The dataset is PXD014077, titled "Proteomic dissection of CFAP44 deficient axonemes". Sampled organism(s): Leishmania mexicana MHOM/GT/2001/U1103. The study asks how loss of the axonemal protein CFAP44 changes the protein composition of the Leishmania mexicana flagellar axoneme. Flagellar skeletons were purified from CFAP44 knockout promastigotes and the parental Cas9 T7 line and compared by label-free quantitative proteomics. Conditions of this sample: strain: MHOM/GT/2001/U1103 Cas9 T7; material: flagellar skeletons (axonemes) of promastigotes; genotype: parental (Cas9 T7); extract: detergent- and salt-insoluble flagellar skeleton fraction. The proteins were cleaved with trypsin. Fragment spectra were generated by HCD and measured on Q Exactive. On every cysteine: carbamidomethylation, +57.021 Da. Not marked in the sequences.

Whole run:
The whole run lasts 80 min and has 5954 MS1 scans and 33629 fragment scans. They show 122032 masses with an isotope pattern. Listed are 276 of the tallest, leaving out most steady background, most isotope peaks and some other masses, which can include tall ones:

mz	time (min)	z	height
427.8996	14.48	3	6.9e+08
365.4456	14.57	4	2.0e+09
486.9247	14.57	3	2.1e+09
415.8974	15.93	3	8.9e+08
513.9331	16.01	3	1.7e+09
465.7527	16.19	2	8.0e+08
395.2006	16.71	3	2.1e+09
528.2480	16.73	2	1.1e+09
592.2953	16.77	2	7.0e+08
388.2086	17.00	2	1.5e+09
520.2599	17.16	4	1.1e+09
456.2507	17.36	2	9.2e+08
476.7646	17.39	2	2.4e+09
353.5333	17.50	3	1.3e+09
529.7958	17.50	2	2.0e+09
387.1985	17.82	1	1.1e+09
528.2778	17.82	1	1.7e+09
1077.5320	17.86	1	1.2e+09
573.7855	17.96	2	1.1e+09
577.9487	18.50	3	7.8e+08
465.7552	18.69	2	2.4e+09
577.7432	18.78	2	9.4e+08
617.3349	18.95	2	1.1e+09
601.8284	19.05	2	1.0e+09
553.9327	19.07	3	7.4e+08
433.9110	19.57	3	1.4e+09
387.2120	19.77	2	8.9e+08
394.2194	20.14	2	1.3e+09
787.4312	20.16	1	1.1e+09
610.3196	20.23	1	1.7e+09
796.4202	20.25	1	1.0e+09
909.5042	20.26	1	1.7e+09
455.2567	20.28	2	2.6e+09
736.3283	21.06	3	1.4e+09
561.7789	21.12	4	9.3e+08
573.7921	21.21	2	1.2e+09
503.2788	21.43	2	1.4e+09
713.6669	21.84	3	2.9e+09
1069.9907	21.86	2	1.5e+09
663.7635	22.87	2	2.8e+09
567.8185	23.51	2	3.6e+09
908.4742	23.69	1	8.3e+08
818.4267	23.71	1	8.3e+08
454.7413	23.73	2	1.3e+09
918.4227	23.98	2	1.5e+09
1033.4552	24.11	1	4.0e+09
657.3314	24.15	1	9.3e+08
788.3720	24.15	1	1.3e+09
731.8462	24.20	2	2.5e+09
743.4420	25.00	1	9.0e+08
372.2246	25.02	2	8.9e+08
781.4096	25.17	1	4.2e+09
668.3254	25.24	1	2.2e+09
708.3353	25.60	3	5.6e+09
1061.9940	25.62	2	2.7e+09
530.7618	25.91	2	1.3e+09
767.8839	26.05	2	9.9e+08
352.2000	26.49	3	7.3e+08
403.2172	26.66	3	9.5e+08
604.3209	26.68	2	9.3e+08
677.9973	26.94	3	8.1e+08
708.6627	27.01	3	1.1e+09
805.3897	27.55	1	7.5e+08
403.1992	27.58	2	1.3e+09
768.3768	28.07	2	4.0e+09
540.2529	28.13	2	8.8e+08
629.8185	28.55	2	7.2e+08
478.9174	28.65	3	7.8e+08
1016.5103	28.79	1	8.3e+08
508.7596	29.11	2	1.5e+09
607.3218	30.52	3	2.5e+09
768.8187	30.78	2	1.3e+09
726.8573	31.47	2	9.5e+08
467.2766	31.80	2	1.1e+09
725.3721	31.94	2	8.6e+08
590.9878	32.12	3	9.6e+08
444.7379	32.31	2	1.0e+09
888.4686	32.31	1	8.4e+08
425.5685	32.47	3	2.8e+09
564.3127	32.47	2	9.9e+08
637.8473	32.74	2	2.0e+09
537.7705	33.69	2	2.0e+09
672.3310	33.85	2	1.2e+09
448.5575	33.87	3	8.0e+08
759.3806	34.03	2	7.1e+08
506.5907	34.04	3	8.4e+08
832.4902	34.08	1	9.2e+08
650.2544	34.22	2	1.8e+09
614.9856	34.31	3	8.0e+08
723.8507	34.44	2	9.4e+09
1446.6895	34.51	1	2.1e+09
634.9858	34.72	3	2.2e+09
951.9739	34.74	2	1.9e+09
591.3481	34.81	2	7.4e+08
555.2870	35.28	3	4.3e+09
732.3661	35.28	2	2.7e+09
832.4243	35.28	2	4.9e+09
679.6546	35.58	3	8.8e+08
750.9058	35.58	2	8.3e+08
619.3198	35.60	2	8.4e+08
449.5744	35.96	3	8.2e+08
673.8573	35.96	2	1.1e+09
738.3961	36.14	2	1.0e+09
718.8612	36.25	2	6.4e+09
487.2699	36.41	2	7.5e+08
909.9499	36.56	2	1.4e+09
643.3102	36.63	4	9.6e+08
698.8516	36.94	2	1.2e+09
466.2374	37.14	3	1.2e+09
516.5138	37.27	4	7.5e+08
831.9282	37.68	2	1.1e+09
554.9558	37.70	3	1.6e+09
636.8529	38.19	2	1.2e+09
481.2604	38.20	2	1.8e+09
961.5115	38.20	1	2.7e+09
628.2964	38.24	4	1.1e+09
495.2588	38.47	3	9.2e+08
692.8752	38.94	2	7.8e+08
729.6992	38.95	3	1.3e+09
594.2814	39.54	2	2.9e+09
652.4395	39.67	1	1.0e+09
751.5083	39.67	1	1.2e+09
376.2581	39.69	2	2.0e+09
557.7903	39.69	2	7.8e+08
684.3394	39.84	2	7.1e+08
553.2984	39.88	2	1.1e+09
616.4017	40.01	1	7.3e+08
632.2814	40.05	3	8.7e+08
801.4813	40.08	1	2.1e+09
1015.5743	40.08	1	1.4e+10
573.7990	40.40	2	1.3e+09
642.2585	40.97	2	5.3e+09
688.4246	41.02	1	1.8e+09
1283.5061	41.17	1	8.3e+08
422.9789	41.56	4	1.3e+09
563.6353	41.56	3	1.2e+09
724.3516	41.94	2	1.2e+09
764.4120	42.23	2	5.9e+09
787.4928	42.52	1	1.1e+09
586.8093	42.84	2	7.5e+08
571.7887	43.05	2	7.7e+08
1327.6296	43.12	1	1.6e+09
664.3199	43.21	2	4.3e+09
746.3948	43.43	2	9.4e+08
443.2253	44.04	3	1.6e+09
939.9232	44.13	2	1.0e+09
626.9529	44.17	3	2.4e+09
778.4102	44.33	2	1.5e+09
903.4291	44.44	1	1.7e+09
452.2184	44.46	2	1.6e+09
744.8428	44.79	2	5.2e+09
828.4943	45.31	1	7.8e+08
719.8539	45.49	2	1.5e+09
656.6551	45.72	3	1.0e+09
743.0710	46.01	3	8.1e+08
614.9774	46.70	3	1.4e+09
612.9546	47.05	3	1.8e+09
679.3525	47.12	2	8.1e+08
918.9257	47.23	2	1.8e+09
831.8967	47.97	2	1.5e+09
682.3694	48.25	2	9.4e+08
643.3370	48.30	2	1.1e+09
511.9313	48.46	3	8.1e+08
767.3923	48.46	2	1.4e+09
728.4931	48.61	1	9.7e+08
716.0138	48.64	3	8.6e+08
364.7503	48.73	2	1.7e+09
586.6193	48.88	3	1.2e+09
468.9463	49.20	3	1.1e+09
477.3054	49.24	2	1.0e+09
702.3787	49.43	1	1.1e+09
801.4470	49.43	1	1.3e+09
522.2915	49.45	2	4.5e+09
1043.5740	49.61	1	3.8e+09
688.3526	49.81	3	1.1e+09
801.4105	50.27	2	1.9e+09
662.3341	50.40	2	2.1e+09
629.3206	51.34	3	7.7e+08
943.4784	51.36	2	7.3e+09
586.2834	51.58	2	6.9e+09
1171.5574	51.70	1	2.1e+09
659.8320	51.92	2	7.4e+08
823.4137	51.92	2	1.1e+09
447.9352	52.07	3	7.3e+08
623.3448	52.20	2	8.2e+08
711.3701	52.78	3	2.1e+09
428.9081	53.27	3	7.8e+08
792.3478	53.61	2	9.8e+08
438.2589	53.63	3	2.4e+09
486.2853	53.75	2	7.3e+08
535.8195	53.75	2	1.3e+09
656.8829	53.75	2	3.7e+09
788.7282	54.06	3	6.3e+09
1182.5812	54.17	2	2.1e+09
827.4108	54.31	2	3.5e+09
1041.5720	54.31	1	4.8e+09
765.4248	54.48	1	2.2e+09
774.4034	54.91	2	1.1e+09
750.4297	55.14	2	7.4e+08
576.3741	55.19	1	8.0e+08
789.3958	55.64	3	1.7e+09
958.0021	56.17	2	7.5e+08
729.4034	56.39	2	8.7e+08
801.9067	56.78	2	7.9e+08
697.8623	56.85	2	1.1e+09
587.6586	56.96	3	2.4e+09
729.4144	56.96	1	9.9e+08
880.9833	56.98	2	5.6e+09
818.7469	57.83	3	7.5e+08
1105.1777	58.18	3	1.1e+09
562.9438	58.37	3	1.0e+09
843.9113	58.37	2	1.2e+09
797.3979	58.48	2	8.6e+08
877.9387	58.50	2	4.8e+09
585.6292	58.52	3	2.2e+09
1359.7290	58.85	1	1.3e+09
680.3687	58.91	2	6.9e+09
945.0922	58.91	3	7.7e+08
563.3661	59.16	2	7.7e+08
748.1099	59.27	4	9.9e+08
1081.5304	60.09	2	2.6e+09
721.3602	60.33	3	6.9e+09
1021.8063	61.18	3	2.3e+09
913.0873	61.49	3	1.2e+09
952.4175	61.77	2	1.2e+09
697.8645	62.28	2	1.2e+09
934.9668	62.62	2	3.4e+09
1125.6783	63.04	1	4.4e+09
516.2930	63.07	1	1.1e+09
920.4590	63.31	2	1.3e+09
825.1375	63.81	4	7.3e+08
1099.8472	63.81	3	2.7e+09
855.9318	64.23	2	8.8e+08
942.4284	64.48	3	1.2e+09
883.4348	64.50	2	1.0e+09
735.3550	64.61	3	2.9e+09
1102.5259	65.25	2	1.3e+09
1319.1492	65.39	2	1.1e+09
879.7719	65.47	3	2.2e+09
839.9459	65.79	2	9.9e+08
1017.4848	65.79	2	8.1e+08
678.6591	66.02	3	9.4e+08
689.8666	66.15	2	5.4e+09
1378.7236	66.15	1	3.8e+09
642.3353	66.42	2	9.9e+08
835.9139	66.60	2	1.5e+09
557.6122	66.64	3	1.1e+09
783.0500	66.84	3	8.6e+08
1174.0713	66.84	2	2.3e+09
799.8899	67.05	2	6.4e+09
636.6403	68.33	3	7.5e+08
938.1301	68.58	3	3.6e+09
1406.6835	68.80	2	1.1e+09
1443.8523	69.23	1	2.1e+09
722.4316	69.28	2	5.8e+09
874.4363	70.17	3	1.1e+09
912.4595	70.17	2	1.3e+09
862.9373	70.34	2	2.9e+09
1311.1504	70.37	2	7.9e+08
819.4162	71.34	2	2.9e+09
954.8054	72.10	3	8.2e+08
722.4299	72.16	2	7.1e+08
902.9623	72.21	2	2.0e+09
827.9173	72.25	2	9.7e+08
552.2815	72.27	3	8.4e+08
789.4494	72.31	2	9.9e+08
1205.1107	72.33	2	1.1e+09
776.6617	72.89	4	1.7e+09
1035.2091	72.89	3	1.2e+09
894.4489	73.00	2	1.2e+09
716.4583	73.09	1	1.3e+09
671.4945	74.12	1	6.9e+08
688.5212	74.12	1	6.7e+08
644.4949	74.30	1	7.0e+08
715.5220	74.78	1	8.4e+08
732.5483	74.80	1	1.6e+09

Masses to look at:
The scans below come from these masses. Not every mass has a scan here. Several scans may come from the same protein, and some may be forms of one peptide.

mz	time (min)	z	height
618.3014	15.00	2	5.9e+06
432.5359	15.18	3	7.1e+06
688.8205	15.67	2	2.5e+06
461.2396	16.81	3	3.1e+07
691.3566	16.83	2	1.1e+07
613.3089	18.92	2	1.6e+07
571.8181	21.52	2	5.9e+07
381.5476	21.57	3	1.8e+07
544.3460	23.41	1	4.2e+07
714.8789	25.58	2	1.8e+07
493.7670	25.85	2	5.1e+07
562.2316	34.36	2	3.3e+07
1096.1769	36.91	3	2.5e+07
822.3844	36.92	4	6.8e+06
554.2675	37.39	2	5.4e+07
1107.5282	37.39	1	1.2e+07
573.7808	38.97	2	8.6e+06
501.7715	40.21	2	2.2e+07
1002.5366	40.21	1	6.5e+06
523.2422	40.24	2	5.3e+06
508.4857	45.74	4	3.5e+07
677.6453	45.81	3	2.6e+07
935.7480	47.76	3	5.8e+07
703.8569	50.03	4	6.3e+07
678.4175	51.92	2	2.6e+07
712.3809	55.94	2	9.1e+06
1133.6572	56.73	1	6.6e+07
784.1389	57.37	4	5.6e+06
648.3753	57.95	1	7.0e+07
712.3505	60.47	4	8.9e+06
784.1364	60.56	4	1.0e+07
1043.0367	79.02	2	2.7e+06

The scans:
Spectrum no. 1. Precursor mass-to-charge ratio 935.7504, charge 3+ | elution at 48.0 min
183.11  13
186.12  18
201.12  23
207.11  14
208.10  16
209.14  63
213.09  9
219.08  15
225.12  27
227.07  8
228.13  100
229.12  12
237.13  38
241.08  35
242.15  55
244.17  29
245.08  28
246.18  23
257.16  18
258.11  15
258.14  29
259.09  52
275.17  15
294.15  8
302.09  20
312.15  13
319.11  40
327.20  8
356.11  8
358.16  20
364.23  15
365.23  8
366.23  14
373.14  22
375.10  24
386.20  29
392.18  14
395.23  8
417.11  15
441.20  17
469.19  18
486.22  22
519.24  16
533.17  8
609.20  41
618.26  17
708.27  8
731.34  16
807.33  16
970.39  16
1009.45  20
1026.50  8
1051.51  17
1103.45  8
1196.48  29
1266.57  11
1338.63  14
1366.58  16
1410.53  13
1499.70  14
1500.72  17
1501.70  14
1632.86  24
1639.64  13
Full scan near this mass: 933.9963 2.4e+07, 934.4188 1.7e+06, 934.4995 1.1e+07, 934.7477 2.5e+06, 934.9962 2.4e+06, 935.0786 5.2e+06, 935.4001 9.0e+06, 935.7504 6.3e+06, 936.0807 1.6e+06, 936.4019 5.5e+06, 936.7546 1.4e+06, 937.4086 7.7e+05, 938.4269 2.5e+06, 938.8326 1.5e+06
Potential peptides:
1. LQEDLYDISMQRDPEYCQDEQK via the M+2 peak 80%
2. LQEDLYDISMQ[Deamidated]RDPEYCQDEQK via the M+1 peak 10%
The extra dalton could be deamidation or an isotope peak.
Protein: BILBO1 N-terminal domain-containing protein (LMXM_28_1250, E9AZU4)
Peak identities (first sequence): b2-NH3 225.12, b2 242.15, y2-H2O 257.16, y2-NH3 258.14, y2 275.17, internal EDL 358.16, internal QED 373.14, y3-H2O 386.20, internal DLY 392.18, b4-NH3 469.19, b4 486.22, y4 519.24, internal CQDE 533.17, y6 807.33, y7 970.39, y9 1196.48

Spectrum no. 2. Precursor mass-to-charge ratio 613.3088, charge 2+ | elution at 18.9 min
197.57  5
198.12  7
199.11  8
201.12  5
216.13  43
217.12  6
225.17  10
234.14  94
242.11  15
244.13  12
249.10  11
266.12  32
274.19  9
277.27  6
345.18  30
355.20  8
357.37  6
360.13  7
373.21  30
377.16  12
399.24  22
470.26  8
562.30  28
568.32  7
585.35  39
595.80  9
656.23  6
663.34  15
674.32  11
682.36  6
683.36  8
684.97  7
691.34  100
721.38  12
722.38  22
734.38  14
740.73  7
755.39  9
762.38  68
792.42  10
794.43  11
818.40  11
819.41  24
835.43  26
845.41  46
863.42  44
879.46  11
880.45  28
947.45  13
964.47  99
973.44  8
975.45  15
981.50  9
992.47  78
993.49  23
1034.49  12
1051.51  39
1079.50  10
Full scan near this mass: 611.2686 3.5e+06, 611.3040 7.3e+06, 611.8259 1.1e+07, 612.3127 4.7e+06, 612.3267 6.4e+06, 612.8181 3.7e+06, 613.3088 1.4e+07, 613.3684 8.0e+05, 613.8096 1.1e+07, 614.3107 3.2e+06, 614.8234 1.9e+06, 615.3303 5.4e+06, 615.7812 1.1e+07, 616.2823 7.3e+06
Potential peptides:
1. RLEYEATESK 99%
Protein: Uncharacterized protein (LMXM_34_0140, E9B5Q2)
Peak identities: y2-H2O 216.13, y2-NH3 217.12, y2 234.14, y3-H2O 345.18, b3 399.24, b4 562.30, a5 663.34, b5-NH3 674.32, b5 691.34, a6 734.38, b6 762.38, a7 835.43, b7-H2O 845.41, b7 863.42, a8 964.47, b8-NH3 975.45, b8 992.47, y9-H2O 1051.51, b9 1079.50

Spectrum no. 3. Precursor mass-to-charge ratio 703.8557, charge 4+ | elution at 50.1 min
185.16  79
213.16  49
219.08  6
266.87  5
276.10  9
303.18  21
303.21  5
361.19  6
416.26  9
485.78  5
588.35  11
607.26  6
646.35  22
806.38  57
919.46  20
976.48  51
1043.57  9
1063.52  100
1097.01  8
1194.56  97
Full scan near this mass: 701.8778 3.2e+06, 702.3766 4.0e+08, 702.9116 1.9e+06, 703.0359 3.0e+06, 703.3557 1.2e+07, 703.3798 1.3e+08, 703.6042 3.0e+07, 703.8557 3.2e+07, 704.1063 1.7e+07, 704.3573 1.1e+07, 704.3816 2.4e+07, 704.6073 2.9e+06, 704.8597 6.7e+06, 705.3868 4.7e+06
Potential peptides: no confident match

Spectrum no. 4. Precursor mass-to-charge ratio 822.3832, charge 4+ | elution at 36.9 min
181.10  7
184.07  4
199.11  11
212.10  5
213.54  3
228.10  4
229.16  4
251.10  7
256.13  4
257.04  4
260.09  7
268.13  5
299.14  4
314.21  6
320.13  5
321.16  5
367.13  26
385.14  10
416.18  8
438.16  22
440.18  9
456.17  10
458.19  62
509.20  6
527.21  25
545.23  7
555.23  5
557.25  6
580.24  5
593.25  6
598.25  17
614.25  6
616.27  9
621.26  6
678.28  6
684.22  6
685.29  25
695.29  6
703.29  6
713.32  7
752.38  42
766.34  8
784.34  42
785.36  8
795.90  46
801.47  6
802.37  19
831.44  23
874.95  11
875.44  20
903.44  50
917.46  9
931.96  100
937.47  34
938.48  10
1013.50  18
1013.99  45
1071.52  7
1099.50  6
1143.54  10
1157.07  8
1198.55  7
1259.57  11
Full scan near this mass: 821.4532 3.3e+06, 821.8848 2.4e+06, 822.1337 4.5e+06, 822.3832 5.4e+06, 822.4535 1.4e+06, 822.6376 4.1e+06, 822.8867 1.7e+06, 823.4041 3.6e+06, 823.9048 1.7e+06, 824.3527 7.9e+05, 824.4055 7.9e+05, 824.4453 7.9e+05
Potential peptides:
1. EN[Deamidated]GTAAASVPTSGDYGGSASPNQARPSAGSSLYR via the M+2 peak 90%
Protein: BILBO1 N-terminal domain-containing protein (LMXM_28_1250, E9AZU4)
Peak identities: internal PT-H2O 181.10, internal PT 199.11, internal PN 212.10, internal ASP 256.13, internal SGD 260.09, internal SPN 299.14, y2-NH3 321.16, b4-H2O 385.14, b5-H2O 456.17, internal PTSGD 458.19, b6-H2O 527.21, b6 545.23, b7-H2O 598.25, b7 616.27, internal PTSGDY 621.26, b8-H2O 685.29, b8 703.29, y14^2 752.38, b9-H2O 784.34, y15^2 795.90, b9 802.37, y17^2 874.95, y17^2+i 875.44, y18^2 903.44, y19^2 931.96, y9 937.47, y20^2 1013.50, y22^2 1099.50

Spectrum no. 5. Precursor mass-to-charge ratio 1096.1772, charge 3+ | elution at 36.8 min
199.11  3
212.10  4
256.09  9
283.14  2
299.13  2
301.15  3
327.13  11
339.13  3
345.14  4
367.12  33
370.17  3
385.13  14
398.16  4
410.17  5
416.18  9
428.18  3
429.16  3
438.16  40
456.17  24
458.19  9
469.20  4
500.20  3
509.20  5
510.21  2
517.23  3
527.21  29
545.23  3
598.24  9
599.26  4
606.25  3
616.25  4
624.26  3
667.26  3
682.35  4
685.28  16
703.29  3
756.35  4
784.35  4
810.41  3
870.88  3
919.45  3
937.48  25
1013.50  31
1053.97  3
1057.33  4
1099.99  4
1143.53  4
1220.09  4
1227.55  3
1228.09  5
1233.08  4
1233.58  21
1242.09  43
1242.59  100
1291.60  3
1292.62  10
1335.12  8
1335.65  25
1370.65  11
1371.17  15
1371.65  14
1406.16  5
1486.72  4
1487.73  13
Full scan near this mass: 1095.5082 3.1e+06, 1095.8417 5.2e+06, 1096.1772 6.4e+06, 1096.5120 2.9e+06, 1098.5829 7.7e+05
Potential peptides:
1. EN[Deamidated]GTAAASVPTSGDYGGSASPNQARPSAGSSLYR via the M+2 peak 60%
Protein: BILBO1 N-terminal domain-containing protein (LMXM_28_1250, E9AZU4), if the peptide is right
Peak identities: internal PT 199.11, internal PN 212.10, internal SPN 299.13, internal GTAA 301.15, internal N[Deamidated]GTA 345.14, internal ASPN 370.17, b4-H2O 385.13, b5-H2O 456.17, internal PTSGD 458.19, a6 517.23, b6-H2O 527.21, b6 545.23, b7-H2O 598.24, b7 616.25, y6 682.35, b8-H2O 685.28, b8 703.29, b9-H2O 784.35, y9-H2O 919.45, y9 937.48, y20^2 1013.50, y25-H2O^2 1233.08, y25-NH3^2 1233.58, y25^2 1242.09, y25^2+i 1242.59, y26^2 1291.60, y27^2 1335.12, y28^2 1370.65, y29^2 1406.16, y14-NH3 1486.72, y14-NH3+i 1487.73

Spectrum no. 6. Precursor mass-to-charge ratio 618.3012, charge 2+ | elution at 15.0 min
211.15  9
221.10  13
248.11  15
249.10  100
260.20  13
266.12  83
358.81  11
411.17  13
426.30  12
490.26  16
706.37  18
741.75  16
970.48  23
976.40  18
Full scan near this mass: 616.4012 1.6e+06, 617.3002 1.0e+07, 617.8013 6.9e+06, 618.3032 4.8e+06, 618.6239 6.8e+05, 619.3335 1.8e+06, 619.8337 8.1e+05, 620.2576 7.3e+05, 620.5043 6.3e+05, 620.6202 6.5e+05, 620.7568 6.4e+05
Potential peptides:
1. HQYTSTGSNIK 90%
Protein: phenylalanine 4-monooxygenase (LMXM_28_1280, E9AZU7)
Peak identities: b2-H2O 248.11, b2-NH3 249.10, y2 260.20, b2 266.12, b3-H2O 411.17, y7 706.37, y9 970.48, b9 976.40

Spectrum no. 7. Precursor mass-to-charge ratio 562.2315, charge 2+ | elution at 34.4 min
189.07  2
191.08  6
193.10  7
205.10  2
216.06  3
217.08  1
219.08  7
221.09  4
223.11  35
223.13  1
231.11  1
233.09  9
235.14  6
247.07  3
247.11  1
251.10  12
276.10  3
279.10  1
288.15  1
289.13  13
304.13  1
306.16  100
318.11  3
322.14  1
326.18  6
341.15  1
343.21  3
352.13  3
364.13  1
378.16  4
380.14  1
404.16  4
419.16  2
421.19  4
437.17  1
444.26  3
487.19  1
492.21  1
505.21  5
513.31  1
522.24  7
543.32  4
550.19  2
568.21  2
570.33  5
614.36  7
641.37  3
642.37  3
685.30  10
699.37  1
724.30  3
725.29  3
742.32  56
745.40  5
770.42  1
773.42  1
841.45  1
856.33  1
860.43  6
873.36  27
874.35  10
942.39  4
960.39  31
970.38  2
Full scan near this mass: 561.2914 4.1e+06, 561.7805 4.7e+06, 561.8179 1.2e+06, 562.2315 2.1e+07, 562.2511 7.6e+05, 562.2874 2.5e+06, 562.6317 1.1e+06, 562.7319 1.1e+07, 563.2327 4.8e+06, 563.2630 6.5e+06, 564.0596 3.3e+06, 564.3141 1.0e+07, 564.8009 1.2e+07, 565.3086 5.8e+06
Potential peptides:
1. YSMGYTDMR 99%
Protein: BILBO1 N-terminal domain-containing protein (LMXM_28_1250, E9AZU4)
Peak identities: internal MG 189.07, internal SM-CO 191.08, internal GY-CO 193.10, internal TD 217.08, internal SM 219.08, internal GY 221.09, a2 223.11, b2-H2O 233.09, internal DM 247.07, b2 251.10, internal SMG 276.10, y2-H2O 288.15, y2-NH3 289.13, internal GYT-H2O 304.13, y2 306.16, internal GYT 322.14, internal MGY 352.13, b3-H2O 364.13, internal YTD 380.14, y3-NH3 404.16, y3 421.19, internal GYTD 437.17, y4-NH3 505.21, y4 522.24, y5 685.30, y6-H2O 724.30, y6-NH3 725.29, y6 742.32, y7-NH3 856.33, y7 873.36, y8-H2O 942.39, y8 960.39
Looks chimeric with: VYDMAVTPAR (2+), giving y3 343.21, b3 378.16, y4 444.26, y5 543.32, y6 614.36, y7 745.40, y8 860.43

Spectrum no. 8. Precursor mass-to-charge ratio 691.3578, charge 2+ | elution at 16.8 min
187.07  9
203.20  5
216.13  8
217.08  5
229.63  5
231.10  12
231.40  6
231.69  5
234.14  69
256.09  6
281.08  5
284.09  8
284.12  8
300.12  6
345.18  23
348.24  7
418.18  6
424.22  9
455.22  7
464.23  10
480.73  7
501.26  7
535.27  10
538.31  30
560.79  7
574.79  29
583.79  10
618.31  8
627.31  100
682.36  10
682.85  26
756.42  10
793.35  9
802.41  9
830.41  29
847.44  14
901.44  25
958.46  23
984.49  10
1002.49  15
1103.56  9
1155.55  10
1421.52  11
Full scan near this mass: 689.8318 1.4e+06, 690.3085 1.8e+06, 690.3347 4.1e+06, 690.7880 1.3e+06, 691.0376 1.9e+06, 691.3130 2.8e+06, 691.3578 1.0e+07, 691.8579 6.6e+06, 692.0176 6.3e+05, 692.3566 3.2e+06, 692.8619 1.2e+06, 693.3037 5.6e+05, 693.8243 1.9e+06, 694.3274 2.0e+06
Potential peptides:
1. RRLEYEATESK 85%
Protein: Uncharacterized protein (LMXM_34_0140, E9B5Q2)
Peak identities: y2-H2O 216.13, internal ES 217.08, internal TE 231.10, y2 234.14, y3-H2O 345.18, b6^2 424.22, y4 464.23, b8-H2O^2 501.26, y5 535.27, b4-NH3 538.31, b9^2 574.79, b10^2 618.31, prec-H2O^2 682.36, prec-NH3^2 682.85, b6-NH3 830.41, b6 847.44, b7-NH3 901.44, b8-NH3 1002.49

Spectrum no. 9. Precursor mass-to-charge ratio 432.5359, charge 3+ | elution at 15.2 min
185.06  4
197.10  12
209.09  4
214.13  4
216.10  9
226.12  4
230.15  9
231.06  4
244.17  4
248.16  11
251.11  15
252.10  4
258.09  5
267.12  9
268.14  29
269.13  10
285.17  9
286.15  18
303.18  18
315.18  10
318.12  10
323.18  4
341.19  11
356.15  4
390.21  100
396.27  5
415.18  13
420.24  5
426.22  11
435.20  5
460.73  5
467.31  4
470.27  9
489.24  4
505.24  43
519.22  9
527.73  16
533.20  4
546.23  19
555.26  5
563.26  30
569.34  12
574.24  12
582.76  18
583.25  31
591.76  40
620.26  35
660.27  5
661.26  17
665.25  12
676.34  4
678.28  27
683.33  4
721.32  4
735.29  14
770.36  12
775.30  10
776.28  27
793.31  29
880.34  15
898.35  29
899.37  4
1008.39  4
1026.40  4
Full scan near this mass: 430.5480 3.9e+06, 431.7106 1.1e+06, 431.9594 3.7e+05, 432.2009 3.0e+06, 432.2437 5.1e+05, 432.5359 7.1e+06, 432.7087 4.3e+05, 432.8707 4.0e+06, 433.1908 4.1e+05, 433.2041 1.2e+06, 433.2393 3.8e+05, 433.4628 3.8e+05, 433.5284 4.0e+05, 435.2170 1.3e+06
Potential peptides:
1. LQRYDDDSQR 99%
Protein: BILBO1 N-terminal domain-containing protein (LMXM_28_1250, E9AZU4)
Peak identities: internal SQ 216.10, internal DD 231.06, y2-H2O 285.17, y2-NH3 286.15, y2 303.18, y3 390.21, internal RYD 435.20, y4 505.24, y8-NH3^2 519.22, y8^2 527.73, internal QRYD 563.26, y9-H2O^2 582.76, y9-NH3^2 583.25, y9^2 591.76, y5 620.26, b5 676.34, y6 735.29, y7-H2O 880.34, y7 898.35
Looks chimeric with: M[Oxidation]GYSASGAEGHGR (3+), giving y4 426.22, y5 555.26, y7 683.33, y8 770.36

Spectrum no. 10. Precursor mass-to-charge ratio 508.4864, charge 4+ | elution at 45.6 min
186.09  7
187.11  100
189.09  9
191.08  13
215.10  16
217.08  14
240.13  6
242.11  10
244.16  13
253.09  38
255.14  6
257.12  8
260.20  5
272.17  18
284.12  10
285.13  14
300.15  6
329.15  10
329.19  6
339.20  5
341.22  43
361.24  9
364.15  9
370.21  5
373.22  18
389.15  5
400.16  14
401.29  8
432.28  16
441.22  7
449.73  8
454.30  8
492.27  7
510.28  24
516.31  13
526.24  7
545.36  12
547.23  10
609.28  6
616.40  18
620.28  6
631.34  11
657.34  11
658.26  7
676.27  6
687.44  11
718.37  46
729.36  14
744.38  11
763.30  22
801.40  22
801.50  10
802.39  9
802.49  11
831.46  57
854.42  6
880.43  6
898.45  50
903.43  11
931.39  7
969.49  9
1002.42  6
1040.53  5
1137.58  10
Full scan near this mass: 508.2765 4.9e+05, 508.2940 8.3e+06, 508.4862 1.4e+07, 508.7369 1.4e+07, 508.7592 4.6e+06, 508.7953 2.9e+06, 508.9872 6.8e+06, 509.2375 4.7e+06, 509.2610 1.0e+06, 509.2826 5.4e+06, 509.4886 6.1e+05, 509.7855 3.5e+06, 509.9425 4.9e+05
Potential peptides:
1. MSEFFHDPAAPGSFHTPR 99%
Protein: BILBO1 N-terminal domain-containing protein (LMXM_28_1250, E9AZU4)
Peak identities: a2 191.08, internal PAA 240.13, internal PGS 242.11, y2-NH3 255.14, y2 272.17, internal DPA 284.12, y8^3 300.15, internal SEF 364.15, y3 373.22, internal FHD 400.16, y8-NH3^2 441.22, y8^2 449.73, y4-H2O 492.27, y4 510.28, internal PGSFH 526.24, internal FFHD 547.23, y5 657.34, y6 744.38, y7 801.40, y8-H2O 880.43, y8 898.45, y9 969.49, y10 1040.53, y11 1137.58
Looks chimeric with: SVLSDDIIR (2+), giving b2 187.11, y3 401.29, y4 516.31, y5 631.34, y6 718.37, y7 831.46

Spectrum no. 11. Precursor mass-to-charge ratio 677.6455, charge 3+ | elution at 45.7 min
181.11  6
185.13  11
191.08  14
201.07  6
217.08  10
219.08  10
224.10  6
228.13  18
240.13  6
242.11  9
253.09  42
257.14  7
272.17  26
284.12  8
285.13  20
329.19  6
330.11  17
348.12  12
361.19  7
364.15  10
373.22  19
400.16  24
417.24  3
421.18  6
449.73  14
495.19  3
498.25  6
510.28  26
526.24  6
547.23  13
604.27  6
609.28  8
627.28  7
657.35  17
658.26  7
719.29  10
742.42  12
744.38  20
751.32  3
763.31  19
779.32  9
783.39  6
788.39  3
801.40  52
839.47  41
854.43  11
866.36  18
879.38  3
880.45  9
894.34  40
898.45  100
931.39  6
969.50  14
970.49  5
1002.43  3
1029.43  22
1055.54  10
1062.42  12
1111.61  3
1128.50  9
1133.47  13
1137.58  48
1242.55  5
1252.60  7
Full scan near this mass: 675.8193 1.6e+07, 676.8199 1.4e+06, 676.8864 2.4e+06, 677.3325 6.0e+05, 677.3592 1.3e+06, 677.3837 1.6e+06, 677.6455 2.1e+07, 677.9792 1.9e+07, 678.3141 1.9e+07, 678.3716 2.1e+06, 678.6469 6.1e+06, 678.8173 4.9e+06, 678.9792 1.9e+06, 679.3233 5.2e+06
Same neutral mass as scan 10, in a different charge state and at about the same time. The peaks in common include scan 10's y4, y5, y6, y7, y8, y8^2, y9 and y11.
Potential peptides:
1. MSEFFHDPAAPGSFHTPR 99%
Protein: BILBO1 N-terminal domain-containing protein (LMXM_28_1250, E9AZU4)
Peak identities: a2 191.08, b2-H2O 201.07, internal SE 217.08, b2 219.08, internal PGS-H2O 224.10, internal PAA 240.13, internal PGS 242.11, internal HD 253.09, internal FH-CO 257.14, y2 272.17, internal DPA 284.12, internal FH 285.13, b3-H2O 330.11, b3 348.12, internal SEF 364.15, y3 373.22, internal FHD 400.16, internal HDPA 421.18, y8^2 449.73, b4 495.19, y4 510.28, internal PGSFH 526.24, internal FFHD 547.23, internal PGSFHT 627.28, y5 657.35, y6 744.38, a6 751.32, b6 779.32, y7-H2O 783.39, y7 801.40, y8-H2O 880.45, b7 894.34, y8 898.45, y9 969.50, b9 1062.42, b10 1133.47, y11 1137.58, y12 1252.60

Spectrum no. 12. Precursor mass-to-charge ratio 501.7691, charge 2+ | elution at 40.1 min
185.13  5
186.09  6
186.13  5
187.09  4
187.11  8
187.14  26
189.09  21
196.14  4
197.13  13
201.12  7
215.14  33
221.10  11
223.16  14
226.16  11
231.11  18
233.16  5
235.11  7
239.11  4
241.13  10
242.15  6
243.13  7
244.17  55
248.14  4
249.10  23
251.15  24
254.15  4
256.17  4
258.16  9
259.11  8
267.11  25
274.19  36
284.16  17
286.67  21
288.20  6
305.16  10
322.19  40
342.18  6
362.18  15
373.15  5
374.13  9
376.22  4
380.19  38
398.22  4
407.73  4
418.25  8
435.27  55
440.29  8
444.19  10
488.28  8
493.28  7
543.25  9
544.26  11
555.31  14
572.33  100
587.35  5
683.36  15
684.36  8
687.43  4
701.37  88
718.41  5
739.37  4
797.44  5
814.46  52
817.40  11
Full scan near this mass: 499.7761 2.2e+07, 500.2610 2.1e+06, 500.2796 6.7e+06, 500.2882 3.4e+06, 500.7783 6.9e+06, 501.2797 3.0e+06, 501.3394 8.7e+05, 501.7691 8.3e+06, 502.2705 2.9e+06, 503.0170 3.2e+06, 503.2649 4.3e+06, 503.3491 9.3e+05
Potential peptides:
1. STLEHLFR 90%
Protein: BILBO1 N-terminal domain-containing protein (LMXM_28_1250, E9AZU4)
Peak identities: internal TL-CO 187.14, b2 189.09, internal TL-H2O 197.13, internal TL 215.14, internal HL-CO 223.16, internal EH-CO 239.11, internal LE 243.13, internal EH-H2O 249.10, internal HL 251.15, internal EH 267.11, b3-H2O 284.16, y4^2 286.67, y2-NH3 305.16, y2 322.19, y5-H2O^2 342.18, internal LEH-H2O 362.18, internal LEH 380.19, internal HLF 398.22, y6^2 407.73, y3-NH3 418.25, y3 435.27, internal LEHL 493.28, y4-NH3 555.31, y4 572.33, y5-H2O 683.36, y5 701.37, y6-NH3 797.44, y6 814.46

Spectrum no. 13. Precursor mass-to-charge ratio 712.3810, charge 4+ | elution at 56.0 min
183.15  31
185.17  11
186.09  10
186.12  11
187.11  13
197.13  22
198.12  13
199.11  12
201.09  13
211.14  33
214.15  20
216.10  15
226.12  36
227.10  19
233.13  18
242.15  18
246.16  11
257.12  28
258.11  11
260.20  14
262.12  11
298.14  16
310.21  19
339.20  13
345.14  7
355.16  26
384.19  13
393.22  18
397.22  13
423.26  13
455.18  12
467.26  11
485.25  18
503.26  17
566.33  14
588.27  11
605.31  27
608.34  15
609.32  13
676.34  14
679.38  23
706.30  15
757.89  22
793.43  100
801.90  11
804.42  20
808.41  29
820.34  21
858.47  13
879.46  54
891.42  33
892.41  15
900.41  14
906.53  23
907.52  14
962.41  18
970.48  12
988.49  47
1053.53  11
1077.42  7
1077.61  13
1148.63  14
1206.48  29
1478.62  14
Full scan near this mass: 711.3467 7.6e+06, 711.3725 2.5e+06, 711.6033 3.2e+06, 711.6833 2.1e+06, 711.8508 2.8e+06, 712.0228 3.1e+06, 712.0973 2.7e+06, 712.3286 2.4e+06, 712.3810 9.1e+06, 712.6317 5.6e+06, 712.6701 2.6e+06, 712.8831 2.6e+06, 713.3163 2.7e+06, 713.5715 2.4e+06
Potential peptides: none found
Seems to contain ions of: AGQPIVMSGEADVAEANAYIK (3+), giving b3 257.12, y2 260.20, y3 423.26, b5 467.26, b6 566.33, y5 608.34, y6 679.38, y7 808.41, y8 879.46

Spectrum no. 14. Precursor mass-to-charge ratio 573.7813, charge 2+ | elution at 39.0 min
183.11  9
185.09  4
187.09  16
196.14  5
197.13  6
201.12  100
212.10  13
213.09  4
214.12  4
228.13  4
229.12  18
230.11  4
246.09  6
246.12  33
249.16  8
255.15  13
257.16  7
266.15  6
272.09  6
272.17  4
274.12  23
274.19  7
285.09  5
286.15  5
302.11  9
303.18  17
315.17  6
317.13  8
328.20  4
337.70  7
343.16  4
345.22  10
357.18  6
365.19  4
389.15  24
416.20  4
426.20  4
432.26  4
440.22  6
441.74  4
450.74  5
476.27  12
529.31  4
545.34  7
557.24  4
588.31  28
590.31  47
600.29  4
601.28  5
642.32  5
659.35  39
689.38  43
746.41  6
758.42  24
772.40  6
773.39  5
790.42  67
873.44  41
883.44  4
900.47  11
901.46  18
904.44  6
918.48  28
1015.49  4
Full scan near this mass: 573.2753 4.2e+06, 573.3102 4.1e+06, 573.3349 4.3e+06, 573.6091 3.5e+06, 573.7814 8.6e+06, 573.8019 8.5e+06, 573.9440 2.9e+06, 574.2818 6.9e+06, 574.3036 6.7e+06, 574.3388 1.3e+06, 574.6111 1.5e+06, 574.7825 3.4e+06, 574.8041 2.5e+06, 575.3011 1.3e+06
Potential peptides:
1. SWDVAGVEQR 99%
Protein: Uncharacterized protein (LMXM_34_0140, E9B5Q2)
Peak identities: internal VAG 228.13, a2 246.12, b2 274.12, y2-NH3 286.15, y2 303.18, internal DVAG 343.16, b3 389.15, y5 588.31, y6-NH3 642.32, y6 659.35, y7 758.42, y8 873.44
Looks chimeric with: DLQTVNMAVR (2+), giving b2 229.12, y2 274.19, y3 345.22, b3 357.18, y4 476.27, y5 590.31, y6 689.38, y7 790.42, y8 918.48

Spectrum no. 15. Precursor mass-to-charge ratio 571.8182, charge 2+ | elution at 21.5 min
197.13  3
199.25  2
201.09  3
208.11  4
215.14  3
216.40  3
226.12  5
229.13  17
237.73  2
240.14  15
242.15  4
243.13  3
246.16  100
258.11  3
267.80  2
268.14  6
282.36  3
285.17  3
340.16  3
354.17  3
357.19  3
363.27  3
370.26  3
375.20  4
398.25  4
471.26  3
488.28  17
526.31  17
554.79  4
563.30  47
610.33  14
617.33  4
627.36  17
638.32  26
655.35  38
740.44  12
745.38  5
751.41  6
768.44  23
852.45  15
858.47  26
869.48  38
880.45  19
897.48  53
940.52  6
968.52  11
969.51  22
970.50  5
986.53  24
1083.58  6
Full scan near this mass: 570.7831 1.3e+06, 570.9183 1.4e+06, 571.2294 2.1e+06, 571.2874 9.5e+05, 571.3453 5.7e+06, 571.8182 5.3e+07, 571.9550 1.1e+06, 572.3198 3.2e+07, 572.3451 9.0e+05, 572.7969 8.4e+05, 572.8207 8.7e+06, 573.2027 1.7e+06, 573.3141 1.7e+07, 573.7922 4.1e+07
Potential peptides:
1. RQLQELEAR 99%
Protein: BILBO1 N-terminal domain-containing protein (LMXM_28_1250, E9AZU4)
Peak identities: internal EA 201.09, internal EL-CO 215.14, y2-NH3 229.13, internal QL 242.15, internal EL 243.13, y2 246.16, internal QE 258.11, b2-NH3 268.14, b2 285.17, y3-H2O 357.19, a3 370.26, y3 375.20, b3 398.25, y4 488.28, b4 526.31, prec-NH3^2 563.30, y5 617.33, a5 627.36, b5-NH3 638.32, b5 655.35, a6 740.44, y6 745.38, b6-NH3 751.41, b6 768.44, y7 858.47, a7 869.48, b7-NH3 880.45, b7 897.48, a8 940.52, b8 968.52, y8 986.53

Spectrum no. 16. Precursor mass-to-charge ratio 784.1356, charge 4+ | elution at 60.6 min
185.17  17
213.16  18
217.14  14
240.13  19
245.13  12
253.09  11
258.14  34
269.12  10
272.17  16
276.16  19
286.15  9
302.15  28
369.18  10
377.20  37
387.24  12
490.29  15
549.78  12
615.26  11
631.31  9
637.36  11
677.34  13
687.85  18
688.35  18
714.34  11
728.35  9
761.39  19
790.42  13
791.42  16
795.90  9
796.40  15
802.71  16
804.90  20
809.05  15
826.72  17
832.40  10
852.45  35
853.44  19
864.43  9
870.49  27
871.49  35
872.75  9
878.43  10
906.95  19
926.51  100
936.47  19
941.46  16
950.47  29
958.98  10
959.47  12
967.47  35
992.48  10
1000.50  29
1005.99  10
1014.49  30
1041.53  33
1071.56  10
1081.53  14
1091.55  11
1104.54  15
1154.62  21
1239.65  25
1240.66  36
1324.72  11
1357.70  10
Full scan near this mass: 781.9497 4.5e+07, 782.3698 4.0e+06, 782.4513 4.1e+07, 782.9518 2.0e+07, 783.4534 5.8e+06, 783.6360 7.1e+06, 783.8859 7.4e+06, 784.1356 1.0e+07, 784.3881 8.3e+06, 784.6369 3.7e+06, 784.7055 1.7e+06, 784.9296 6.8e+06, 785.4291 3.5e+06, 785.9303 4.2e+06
Potential peptides:
1. ERTTPERVEYLFSFGSQHN[Deamidated]GSAFLTEK via the M+2 peak 90%
Protein: BILBO1 N-terminal domain-containing protein (LMXM_28_1250, E9AZU4)
Peak identities: internal HN[Deamidated] 253.09, y2-H2O 258.14, b2-NH3 269.12, y2 276.16, b2 286.15, y3 377.20, y4 490.29, b9^2 549.78, b10^2 631.31, y5 637.36, b11^2 687.85, b11^2+i 688.35, b6 714.34, b12^2 761.39, b13-H2O^2 795.90, b13-NH3^2 796.40, b13^2 804.90, b22^3 832.40, y8 852.45, b14^2 878.43, b15^2 906.95, b16-H2O^2 941.46, b16^2 950.47, y9 967.47, b17-NH3^2 1005.99, b17^2 1014.49, b9-NH3 1081.53, y10 1104.54

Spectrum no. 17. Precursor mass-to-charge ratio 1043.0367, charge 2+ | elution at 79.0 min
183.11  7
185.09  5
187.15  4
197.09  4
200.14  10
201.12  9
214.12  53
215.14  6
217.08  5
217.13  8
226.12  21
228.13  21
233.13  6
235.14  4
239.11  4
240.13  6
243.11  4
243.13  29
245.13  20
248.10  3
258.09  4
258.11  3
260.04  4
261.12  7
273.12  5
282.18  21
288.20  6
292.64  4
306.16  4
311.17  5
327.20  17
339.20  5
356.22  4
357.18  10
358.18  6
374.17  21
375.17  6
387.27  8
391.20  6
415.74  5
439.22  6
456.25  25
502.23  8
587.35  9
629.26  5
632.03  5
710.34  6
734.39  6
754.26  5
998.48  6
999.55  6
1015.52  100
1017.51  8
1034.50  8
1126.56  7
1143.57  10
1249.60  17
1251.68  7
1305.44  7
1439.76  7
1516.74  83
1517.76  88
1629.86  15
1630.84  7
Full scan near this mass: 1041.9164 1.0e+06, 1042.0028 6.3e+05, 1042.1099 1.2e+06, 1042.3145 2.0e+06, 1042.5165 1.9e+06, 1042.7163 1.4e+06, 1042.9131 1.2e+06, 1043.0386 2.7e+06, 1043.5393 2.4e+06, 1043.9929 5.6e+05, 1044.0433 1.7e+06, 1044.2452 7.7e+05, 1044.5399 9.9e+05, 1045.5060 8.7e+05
Potential peptides:
1. VNIELPFEQPPSSMEVLR 99%
Protein: BILBO1 N-terminal domain-containing protein (LMXM_28_1250, E9AZU4)
Peak identities: internal PS 185.09, b2-NH3 197.09, internal NI-CO 200.14, b2 214.12, internal IE-CO 215.14, internal PF-CO 217.13, internal QP 226.12, internal NI 228.13, internal IE 243.13, internal PF 245.13, y2 288.20, b3 327.20, internal PFE 374.17, y3 387.27, b4-NH3 439.22, b4 456.25, internal PFEQ 502.23, internal PPSSME 629.26, y12^2 710.34, y6 734.39, y9-NH3 998.48, y9 1015.52, y10-NH3 1126.56, y10 1143.57, y13 1516.74

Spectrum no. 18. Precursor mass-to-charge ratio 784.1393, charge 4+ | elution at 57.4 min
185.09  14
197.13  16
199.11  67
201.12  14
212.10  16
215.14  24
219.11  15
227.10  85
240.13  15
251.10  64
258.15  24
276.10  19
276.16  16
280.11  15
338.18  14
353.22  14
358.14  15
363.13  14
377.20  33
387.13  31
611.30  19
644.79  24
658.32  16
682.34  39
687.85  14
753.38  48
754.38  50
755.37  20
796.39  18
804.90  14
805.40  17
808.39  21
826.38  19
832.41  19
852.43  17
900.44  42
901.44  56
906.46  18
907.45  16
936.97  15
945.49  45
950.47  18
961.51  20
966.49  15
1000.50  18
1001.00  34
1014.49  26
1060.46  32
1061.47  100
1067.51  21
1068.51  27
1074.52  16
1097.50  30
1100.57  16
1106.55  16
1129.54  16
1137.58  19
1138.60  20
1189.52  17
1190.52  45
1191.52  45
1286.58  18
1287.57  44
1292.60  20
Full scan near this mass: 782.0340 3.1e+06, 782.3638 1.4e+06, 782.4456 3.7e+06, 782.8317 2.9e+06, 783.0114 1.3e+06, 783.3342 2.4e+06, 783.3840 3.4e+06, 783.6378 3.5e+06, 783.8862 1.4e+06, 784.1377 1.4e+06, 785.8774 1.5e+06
Potential peptides:
1. ERTTPERVEYLFSFGSQHNGSAFLTEK via the M+3 peak 90%
Protein: BILBO1 N-terminal domain-containing protein (LMXM_28_1250, E9AZU4)
Peak identities: y2-H2O 258.15, y2 276.16, y3 377.20, b11^2 687.85, y20^3 754.38, b13-NH3^2 796.39, b13^2 804.90, b13^2+i 805.40, b21^3 808.39, y8 852.43, b16^2 950.47, y9 966.49, b17^2 1014.49, b18-NH3^2 1074.52

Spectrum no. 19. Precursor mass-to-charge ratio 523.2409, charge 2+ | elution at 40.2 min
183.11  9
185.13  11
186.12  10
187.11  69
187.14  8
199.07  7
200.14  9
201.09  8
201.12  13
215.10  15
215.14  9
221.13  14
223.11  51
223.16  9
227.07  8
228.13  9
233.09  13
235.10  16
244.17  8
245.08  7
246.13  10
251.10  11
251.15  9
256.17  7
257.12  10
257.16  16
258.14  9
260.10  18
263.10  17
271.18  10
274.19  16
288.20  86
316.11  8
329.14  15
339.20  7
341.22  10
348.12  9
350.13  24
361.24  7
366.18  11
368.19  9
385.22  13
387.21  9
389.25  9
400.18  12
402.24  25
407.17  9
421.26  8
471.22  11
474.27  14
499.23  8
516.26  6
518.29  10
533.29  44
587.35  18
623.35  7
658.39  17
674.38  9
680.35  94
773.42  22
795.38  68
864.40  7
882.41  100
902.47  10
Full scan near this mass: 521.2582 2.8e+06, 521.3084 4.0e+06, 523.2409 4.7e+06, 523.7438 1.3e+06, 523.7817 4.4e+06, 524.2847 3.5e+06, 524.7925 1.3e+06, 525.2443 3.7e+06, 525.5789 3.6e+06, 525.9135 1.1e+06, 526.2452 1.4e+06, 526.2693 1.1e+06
Potential peptides:
1. YSDFMQVR 99%
Protein: Uncharacterized protein (LMXM_34_0140, E9B5Q2)
Peak identities: internal QV-CO 200.14, a2 223.11, internal QV 228.13, b2-H2O 233.09, b2 251.10, y2-NH3 257.16, internal MQ 260.10, internal DF 263.10, y2 274.19, b3-H2O 348.12, internal SDF 350.13, y3-NH3 385.22, y3 402.24, internal FMQ 407.17, y4-NH3 516.26, y4 533.29, y5 680.35, y6 795.38, y7-H2O 864.40, y7 882.41

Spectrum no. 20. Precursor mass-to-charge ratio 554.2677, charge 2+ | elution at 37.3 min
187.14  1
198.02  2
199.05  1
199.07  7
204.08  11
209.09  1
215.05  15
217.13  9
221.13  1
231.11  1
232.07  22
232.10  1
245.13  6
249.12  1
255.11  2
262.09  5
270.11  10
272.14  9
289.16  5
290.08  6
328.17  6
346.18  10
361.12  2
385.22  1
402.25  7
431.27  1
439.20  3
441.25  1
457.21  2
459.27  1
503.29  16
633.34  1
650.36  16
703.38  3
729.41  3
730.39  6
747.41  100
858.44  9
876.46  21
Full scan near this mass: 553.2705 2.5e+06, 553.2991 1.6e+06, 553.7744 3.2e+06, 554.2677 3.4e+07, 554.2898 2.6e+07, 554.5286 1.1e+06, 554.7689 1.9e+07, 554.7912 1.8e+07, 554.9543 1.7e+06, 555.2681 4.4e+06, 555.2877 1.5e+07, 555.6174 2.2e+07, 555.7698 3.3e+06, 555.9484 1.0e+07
Potential peptides:
1. ACEPFTINR 99%
Protein: BILBO1 N-terminal domain-containing protein (LMXM_28_1250, E9AZU4)
Peak identities: a2 204.08, internal PF-CO 217.13, internal FT-CO 221.13, internal FT-H2O 231.11, b2 232.07, internal PF 245.13, internal FT 249.12, internal CE-CO 262.09, y2-NH3 272.14, y2 289.16, internal CE 290.08, internal PFT-H2O 328.17, internal PFT 346.18, b3 361.12, y3-NH3 385.22, y3 402.25, y4 503.29, y5-NH3 633.34, y5 650.36, y6-H2O 729.41, y6-NH3 730.39, y6 747.41, y7-H2O 858.44, y7 876.46

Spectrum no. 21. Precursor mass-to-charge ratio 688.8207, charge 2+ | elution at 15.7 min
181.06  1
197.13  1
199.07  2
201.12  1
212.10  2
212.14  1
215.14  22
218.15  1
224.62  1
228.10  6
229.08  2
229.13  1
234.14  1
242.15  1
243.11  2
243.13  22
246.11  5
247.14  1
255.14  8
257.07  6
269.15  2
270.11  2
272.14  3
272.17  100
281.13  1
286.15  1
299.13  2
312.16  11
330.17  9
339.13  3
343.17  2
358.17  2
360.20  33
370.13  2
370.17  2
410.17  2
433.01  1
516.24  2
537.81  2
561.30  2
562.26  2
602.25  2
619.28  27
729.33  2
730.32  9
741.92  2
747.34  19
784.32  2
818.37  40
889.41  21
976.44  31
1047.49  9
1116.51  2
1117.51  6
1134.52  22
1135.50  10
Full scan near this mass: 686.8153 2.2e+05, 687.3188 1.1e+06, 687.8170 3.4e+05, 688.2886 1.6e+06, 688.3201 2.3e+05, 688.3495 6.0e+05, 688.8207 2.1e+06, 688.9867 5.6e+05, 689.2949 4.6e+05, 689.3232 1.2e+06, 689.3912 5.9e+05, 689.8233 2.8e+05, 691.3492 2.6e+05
Potential peptides:
1. LESASAAQGSDGGAR 90%
Protein: Uncharacterized protein (LMXM_08_0190, E9AM98)
Peak identities: a2 215.14, internal SAS-H2O 228.10, y2-NH3 229.13, b2 243.13, internal SAS 246.11, y3-NH3 286.15, b3-H2O 312.16, b3 330.17, y4-NH3 343.17, internal SAAQ 358.17, y4 360.20, y6 562.26, y7-NH3 602.25, y7 619.28, y8-H2O 729.33, y8 747.34, y9 818.37, y10 889.41, y11 976.44, y12 1047.49, y13-H2O 1116.51, y13 1134.52

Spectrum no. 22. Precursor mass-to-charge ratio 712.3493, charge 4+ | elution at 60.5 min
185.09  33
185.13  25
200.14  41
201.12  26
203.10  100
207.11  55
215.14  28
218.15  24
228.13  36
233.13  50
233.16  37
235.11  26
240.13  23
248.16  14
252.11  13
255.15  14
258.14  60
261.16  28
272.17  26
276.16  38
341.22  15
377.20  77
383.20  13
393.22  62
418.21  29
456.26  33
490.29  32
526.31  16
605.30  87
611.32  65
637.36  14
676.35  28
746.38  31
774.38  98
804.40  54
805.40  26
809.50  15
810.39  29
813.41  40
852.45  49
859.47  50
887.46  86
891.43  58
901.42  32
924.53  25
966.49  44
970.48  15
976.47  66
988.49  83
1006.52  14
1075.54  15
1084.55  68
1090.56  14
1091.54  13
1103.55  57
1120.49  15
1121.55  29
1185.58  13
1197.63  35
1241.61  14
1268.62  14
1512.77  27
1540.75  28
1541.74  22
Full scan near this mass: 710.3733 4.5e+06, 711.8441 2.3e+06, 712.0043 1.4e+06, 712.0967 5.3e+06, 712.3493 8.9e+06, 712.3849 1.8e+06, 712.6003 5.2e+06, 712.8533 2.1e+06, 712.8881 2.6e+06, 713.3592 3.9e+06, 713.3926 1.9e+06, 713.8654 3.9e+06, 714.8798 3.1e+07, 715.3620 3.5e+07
Potential peptides:
1. TTPERVEYLFSFGSQHNGSAFLTEK via the M+1 peak 90%
Protein: BILBO1 N-terminal domain-containing protein (LMXM_28_1250, E9AZU4)
Peak identities: b2-H2O 185.09, b2 203.10, y2-H2O 258.14, y2 276.16, y3 377.20, internal PER 383.20, y4 490.29, internal PERVE 611.32, y5 637.36, internal PERVEY 774.38, b7 813.41, y8 852.45, y9 966.49, b8 976.47, y10 1103.55

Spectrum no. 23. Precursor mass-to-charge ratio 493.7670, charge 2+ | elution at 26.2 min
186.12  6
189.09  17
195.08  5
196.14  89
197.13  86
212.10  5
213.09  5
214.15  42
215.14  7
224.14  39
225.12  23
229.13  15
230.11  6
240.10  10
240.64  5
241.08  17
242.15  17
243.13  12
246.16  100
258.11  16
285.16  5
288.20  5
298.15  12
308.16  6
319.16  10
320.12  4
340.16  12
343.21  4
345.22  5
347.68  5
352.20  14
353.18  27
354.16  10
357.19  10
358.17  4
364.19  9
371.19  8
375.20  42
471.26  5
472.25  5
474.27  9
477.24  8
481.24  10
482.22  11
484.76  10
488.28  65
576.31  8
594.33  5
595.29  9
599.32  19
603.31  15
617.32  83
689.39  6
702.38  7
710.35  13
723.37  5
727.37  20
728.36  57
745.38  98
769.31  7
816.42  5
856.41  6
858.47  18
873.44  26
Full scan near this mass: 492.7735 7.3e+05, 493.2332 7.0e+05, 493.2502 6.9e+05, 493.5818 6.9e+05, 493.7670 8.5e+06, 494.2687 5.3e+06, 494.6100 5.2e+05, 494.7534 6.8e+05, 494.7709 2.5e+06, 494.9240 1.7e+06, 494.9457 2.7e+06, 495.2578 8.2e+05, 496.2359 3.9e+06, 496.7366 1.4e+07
Compared with scan 15, the neutral mass is about 156.10 Da lighter. The peaks in common include that scan's y2, y3, y4, y5, y6 and y7. Moved by the same mass: that scan's b3 to 242.15 (b2 here).
Potential peptides:
1. QLQELEAR 99%
Protein: BILBO1 N-terminal domain-containing protein (LMXM_28_1250, E9AZU4)
Peak identities: a2 214.15, internal EL-CO 215.14, b2-H2O 224.14, b2-NH3 225.12, y2-NH3 229.13, internal QE-CO 230.11, internal QE-H2O 240.10, b2 242.15, internal EL 243.13, y2 246.16, internal QE 258.11, b3-H2O 352.20, b3-NH3 353.18, y3-H2O 357.19, y3-NH3 358.17, y6-H2O^2 364.19, internal LQE 371.19, y3 375.20, y4-NH3 471.26, b4-H2O 481.24, b4-NH3 482.22, prec-H2O^2 484.76, y4 488.28, b5-H2O 594.33, y5-H2O 599.32, y5 617.32, b6-H2O 723.37, y6-H2O 727.37, y6-NH3 728.36, y6 745.38, y7 858.47
Looks chimeric with: RSVHDVVLVGGSTR (3+), giving b3 343.21, y5 477.24, y6 576.31, b5 595.29, y7 689.39

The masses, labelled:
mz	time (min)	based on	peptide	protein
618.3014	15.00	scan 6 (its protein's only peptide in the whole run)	HQYTSTGSNIK	phenylalanine 4-monooxygenase (E9AZU7) (rests on one peptide)
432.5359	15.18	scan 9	LQRYDDDSQR	BILBO1 N-terminal domain-containing protein (E9AZU4)
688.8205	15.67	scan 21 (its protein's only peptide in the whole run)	LESASAAQGSDGGAR	Uncharacterized protein (E9AM98) (rests on one peptide)
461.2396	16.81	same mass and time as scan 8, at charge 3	RRLEYEATESK	Uncharacterized protein (E9B5Q2)
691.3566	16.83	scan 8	RRLEYEATESK	Uncharacterized protein (E9B5Q2)
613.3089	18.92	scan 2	RLEYEATESK	Uncharacterized protein (E9B5Q2)
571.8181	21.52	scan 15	RQLQELEAR	BILBO1 N-terminal domain-containing protein (E9AZU4)
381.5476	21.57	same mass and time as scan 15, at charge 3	RQLQELEAR	BILBO1 N-terminal domain-containing protein (E9AZU4)
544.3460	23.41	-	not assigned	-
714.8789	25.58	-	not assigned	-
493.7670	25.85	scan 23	QLQELEAR	BILBO1 N-terminal domain-containing protein (E9AZU4)
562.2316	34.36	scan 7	YSMGYTDMR	BILBO1 N-terminal domain-containing protein (E9AZU4)
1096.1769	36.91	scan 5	EN[Deamidated]GTAAASVPTSGDYGGSASPNQARPSAGSSLYR via the M+2 peak (uncertain)	BILBO1 N-terminal domain-containing protein (E9AZU4), if the peptide is right
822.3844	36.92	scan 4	EN[Deamidated]GTAAASVPTSGDYGGSASPNQARPSAGSSLYR via the M+2 peak	BILBO1 N-terminal domain-containing protein (E9AZU4)
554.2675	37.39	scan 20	ACEPFTINR	BILBO1 N-terminal domain-containing protein (E9AZU4)
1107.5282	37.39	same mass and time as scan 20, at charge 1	ACEPFTINR	BILBO1 N-terminal domain-containing protein (E9AZU4)
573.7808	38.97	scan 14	SWDVAGVEQR	Uncharacterized protein (E9B5Q2)
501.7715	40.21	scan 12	STLEHLFR	BILBO1 N-terminal domain-containing protein (E9AZU4)
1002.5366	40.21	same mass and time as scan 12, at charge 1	STLEHLFR	BILBO1 N-terminal domain-containing protein (E9AZU4)
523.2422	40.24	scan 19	YSDFMQVR	Uncharacterized protein (E9B5Q2)
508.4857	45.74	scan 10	MSEFFHDPAAPGSFHTPR	BILBO1 N-terminal domain-containing protein (E9AZU4)
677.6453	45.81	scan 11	MSEFFHDPAAPGSFHTPR	BILBO1 N-terminal domain-containing protein (E9AZU4)
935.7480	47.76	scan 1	LQEDLYDISMQRDPEYCQDEQK via the M+2 peak (uncertain)	BILBO1 N-terminal domain-containing protein (E9AZU4)
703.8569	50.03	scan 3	not assigned	-
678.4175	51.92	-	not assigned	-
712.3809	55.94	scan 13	not assigned	-
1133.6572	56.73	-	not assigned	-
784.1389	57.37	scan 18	ERTTPERVEYLFSFGSQHNGSAFLTEK via the M+3 peak	BILBO1 N-terminal domain-containing protein (E9AZU4)
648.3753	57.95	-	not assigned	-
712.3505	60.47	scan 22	TTPERVEYLFSFGSQHNGSAFLTEK via the M+1 peak	BILBO1 N-terminal domain-containing protein (E9AZU4)
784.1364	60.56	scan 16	ERTTPERVEYLFSFGSQHN[Deamidated]GSAFLTEK via the M+2 peak	BILBO1 N-terminal domain-containing protein (E9AZU4)
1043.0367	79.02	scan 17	VNIELPFEQPPSSMEVLR	BILBO1 N-terminal domain-containing protein (E9AZU4)

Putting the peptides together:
- Scans 1, 4, 7, 9, 10, 11, 12, 15, 16, 17, 18, 20, 22 and 23: 12 peptides of BILBO1 N-terminal domain-containing protein (LMXM_28_1250, E9AZU4). These scans cover residues 16-41, 49-76, 115-132, 139-172, 221-247, 333-341 and 359-380 of its 438 residues. Scan 5 may belong here too.
- Scans 2, 8, 14 and 19: 4 peptides of Uncharacterized protein (LMXM_34_0140, E9B5Q2). These scans cover residues 32-42 and 51-68 of its 119 residues.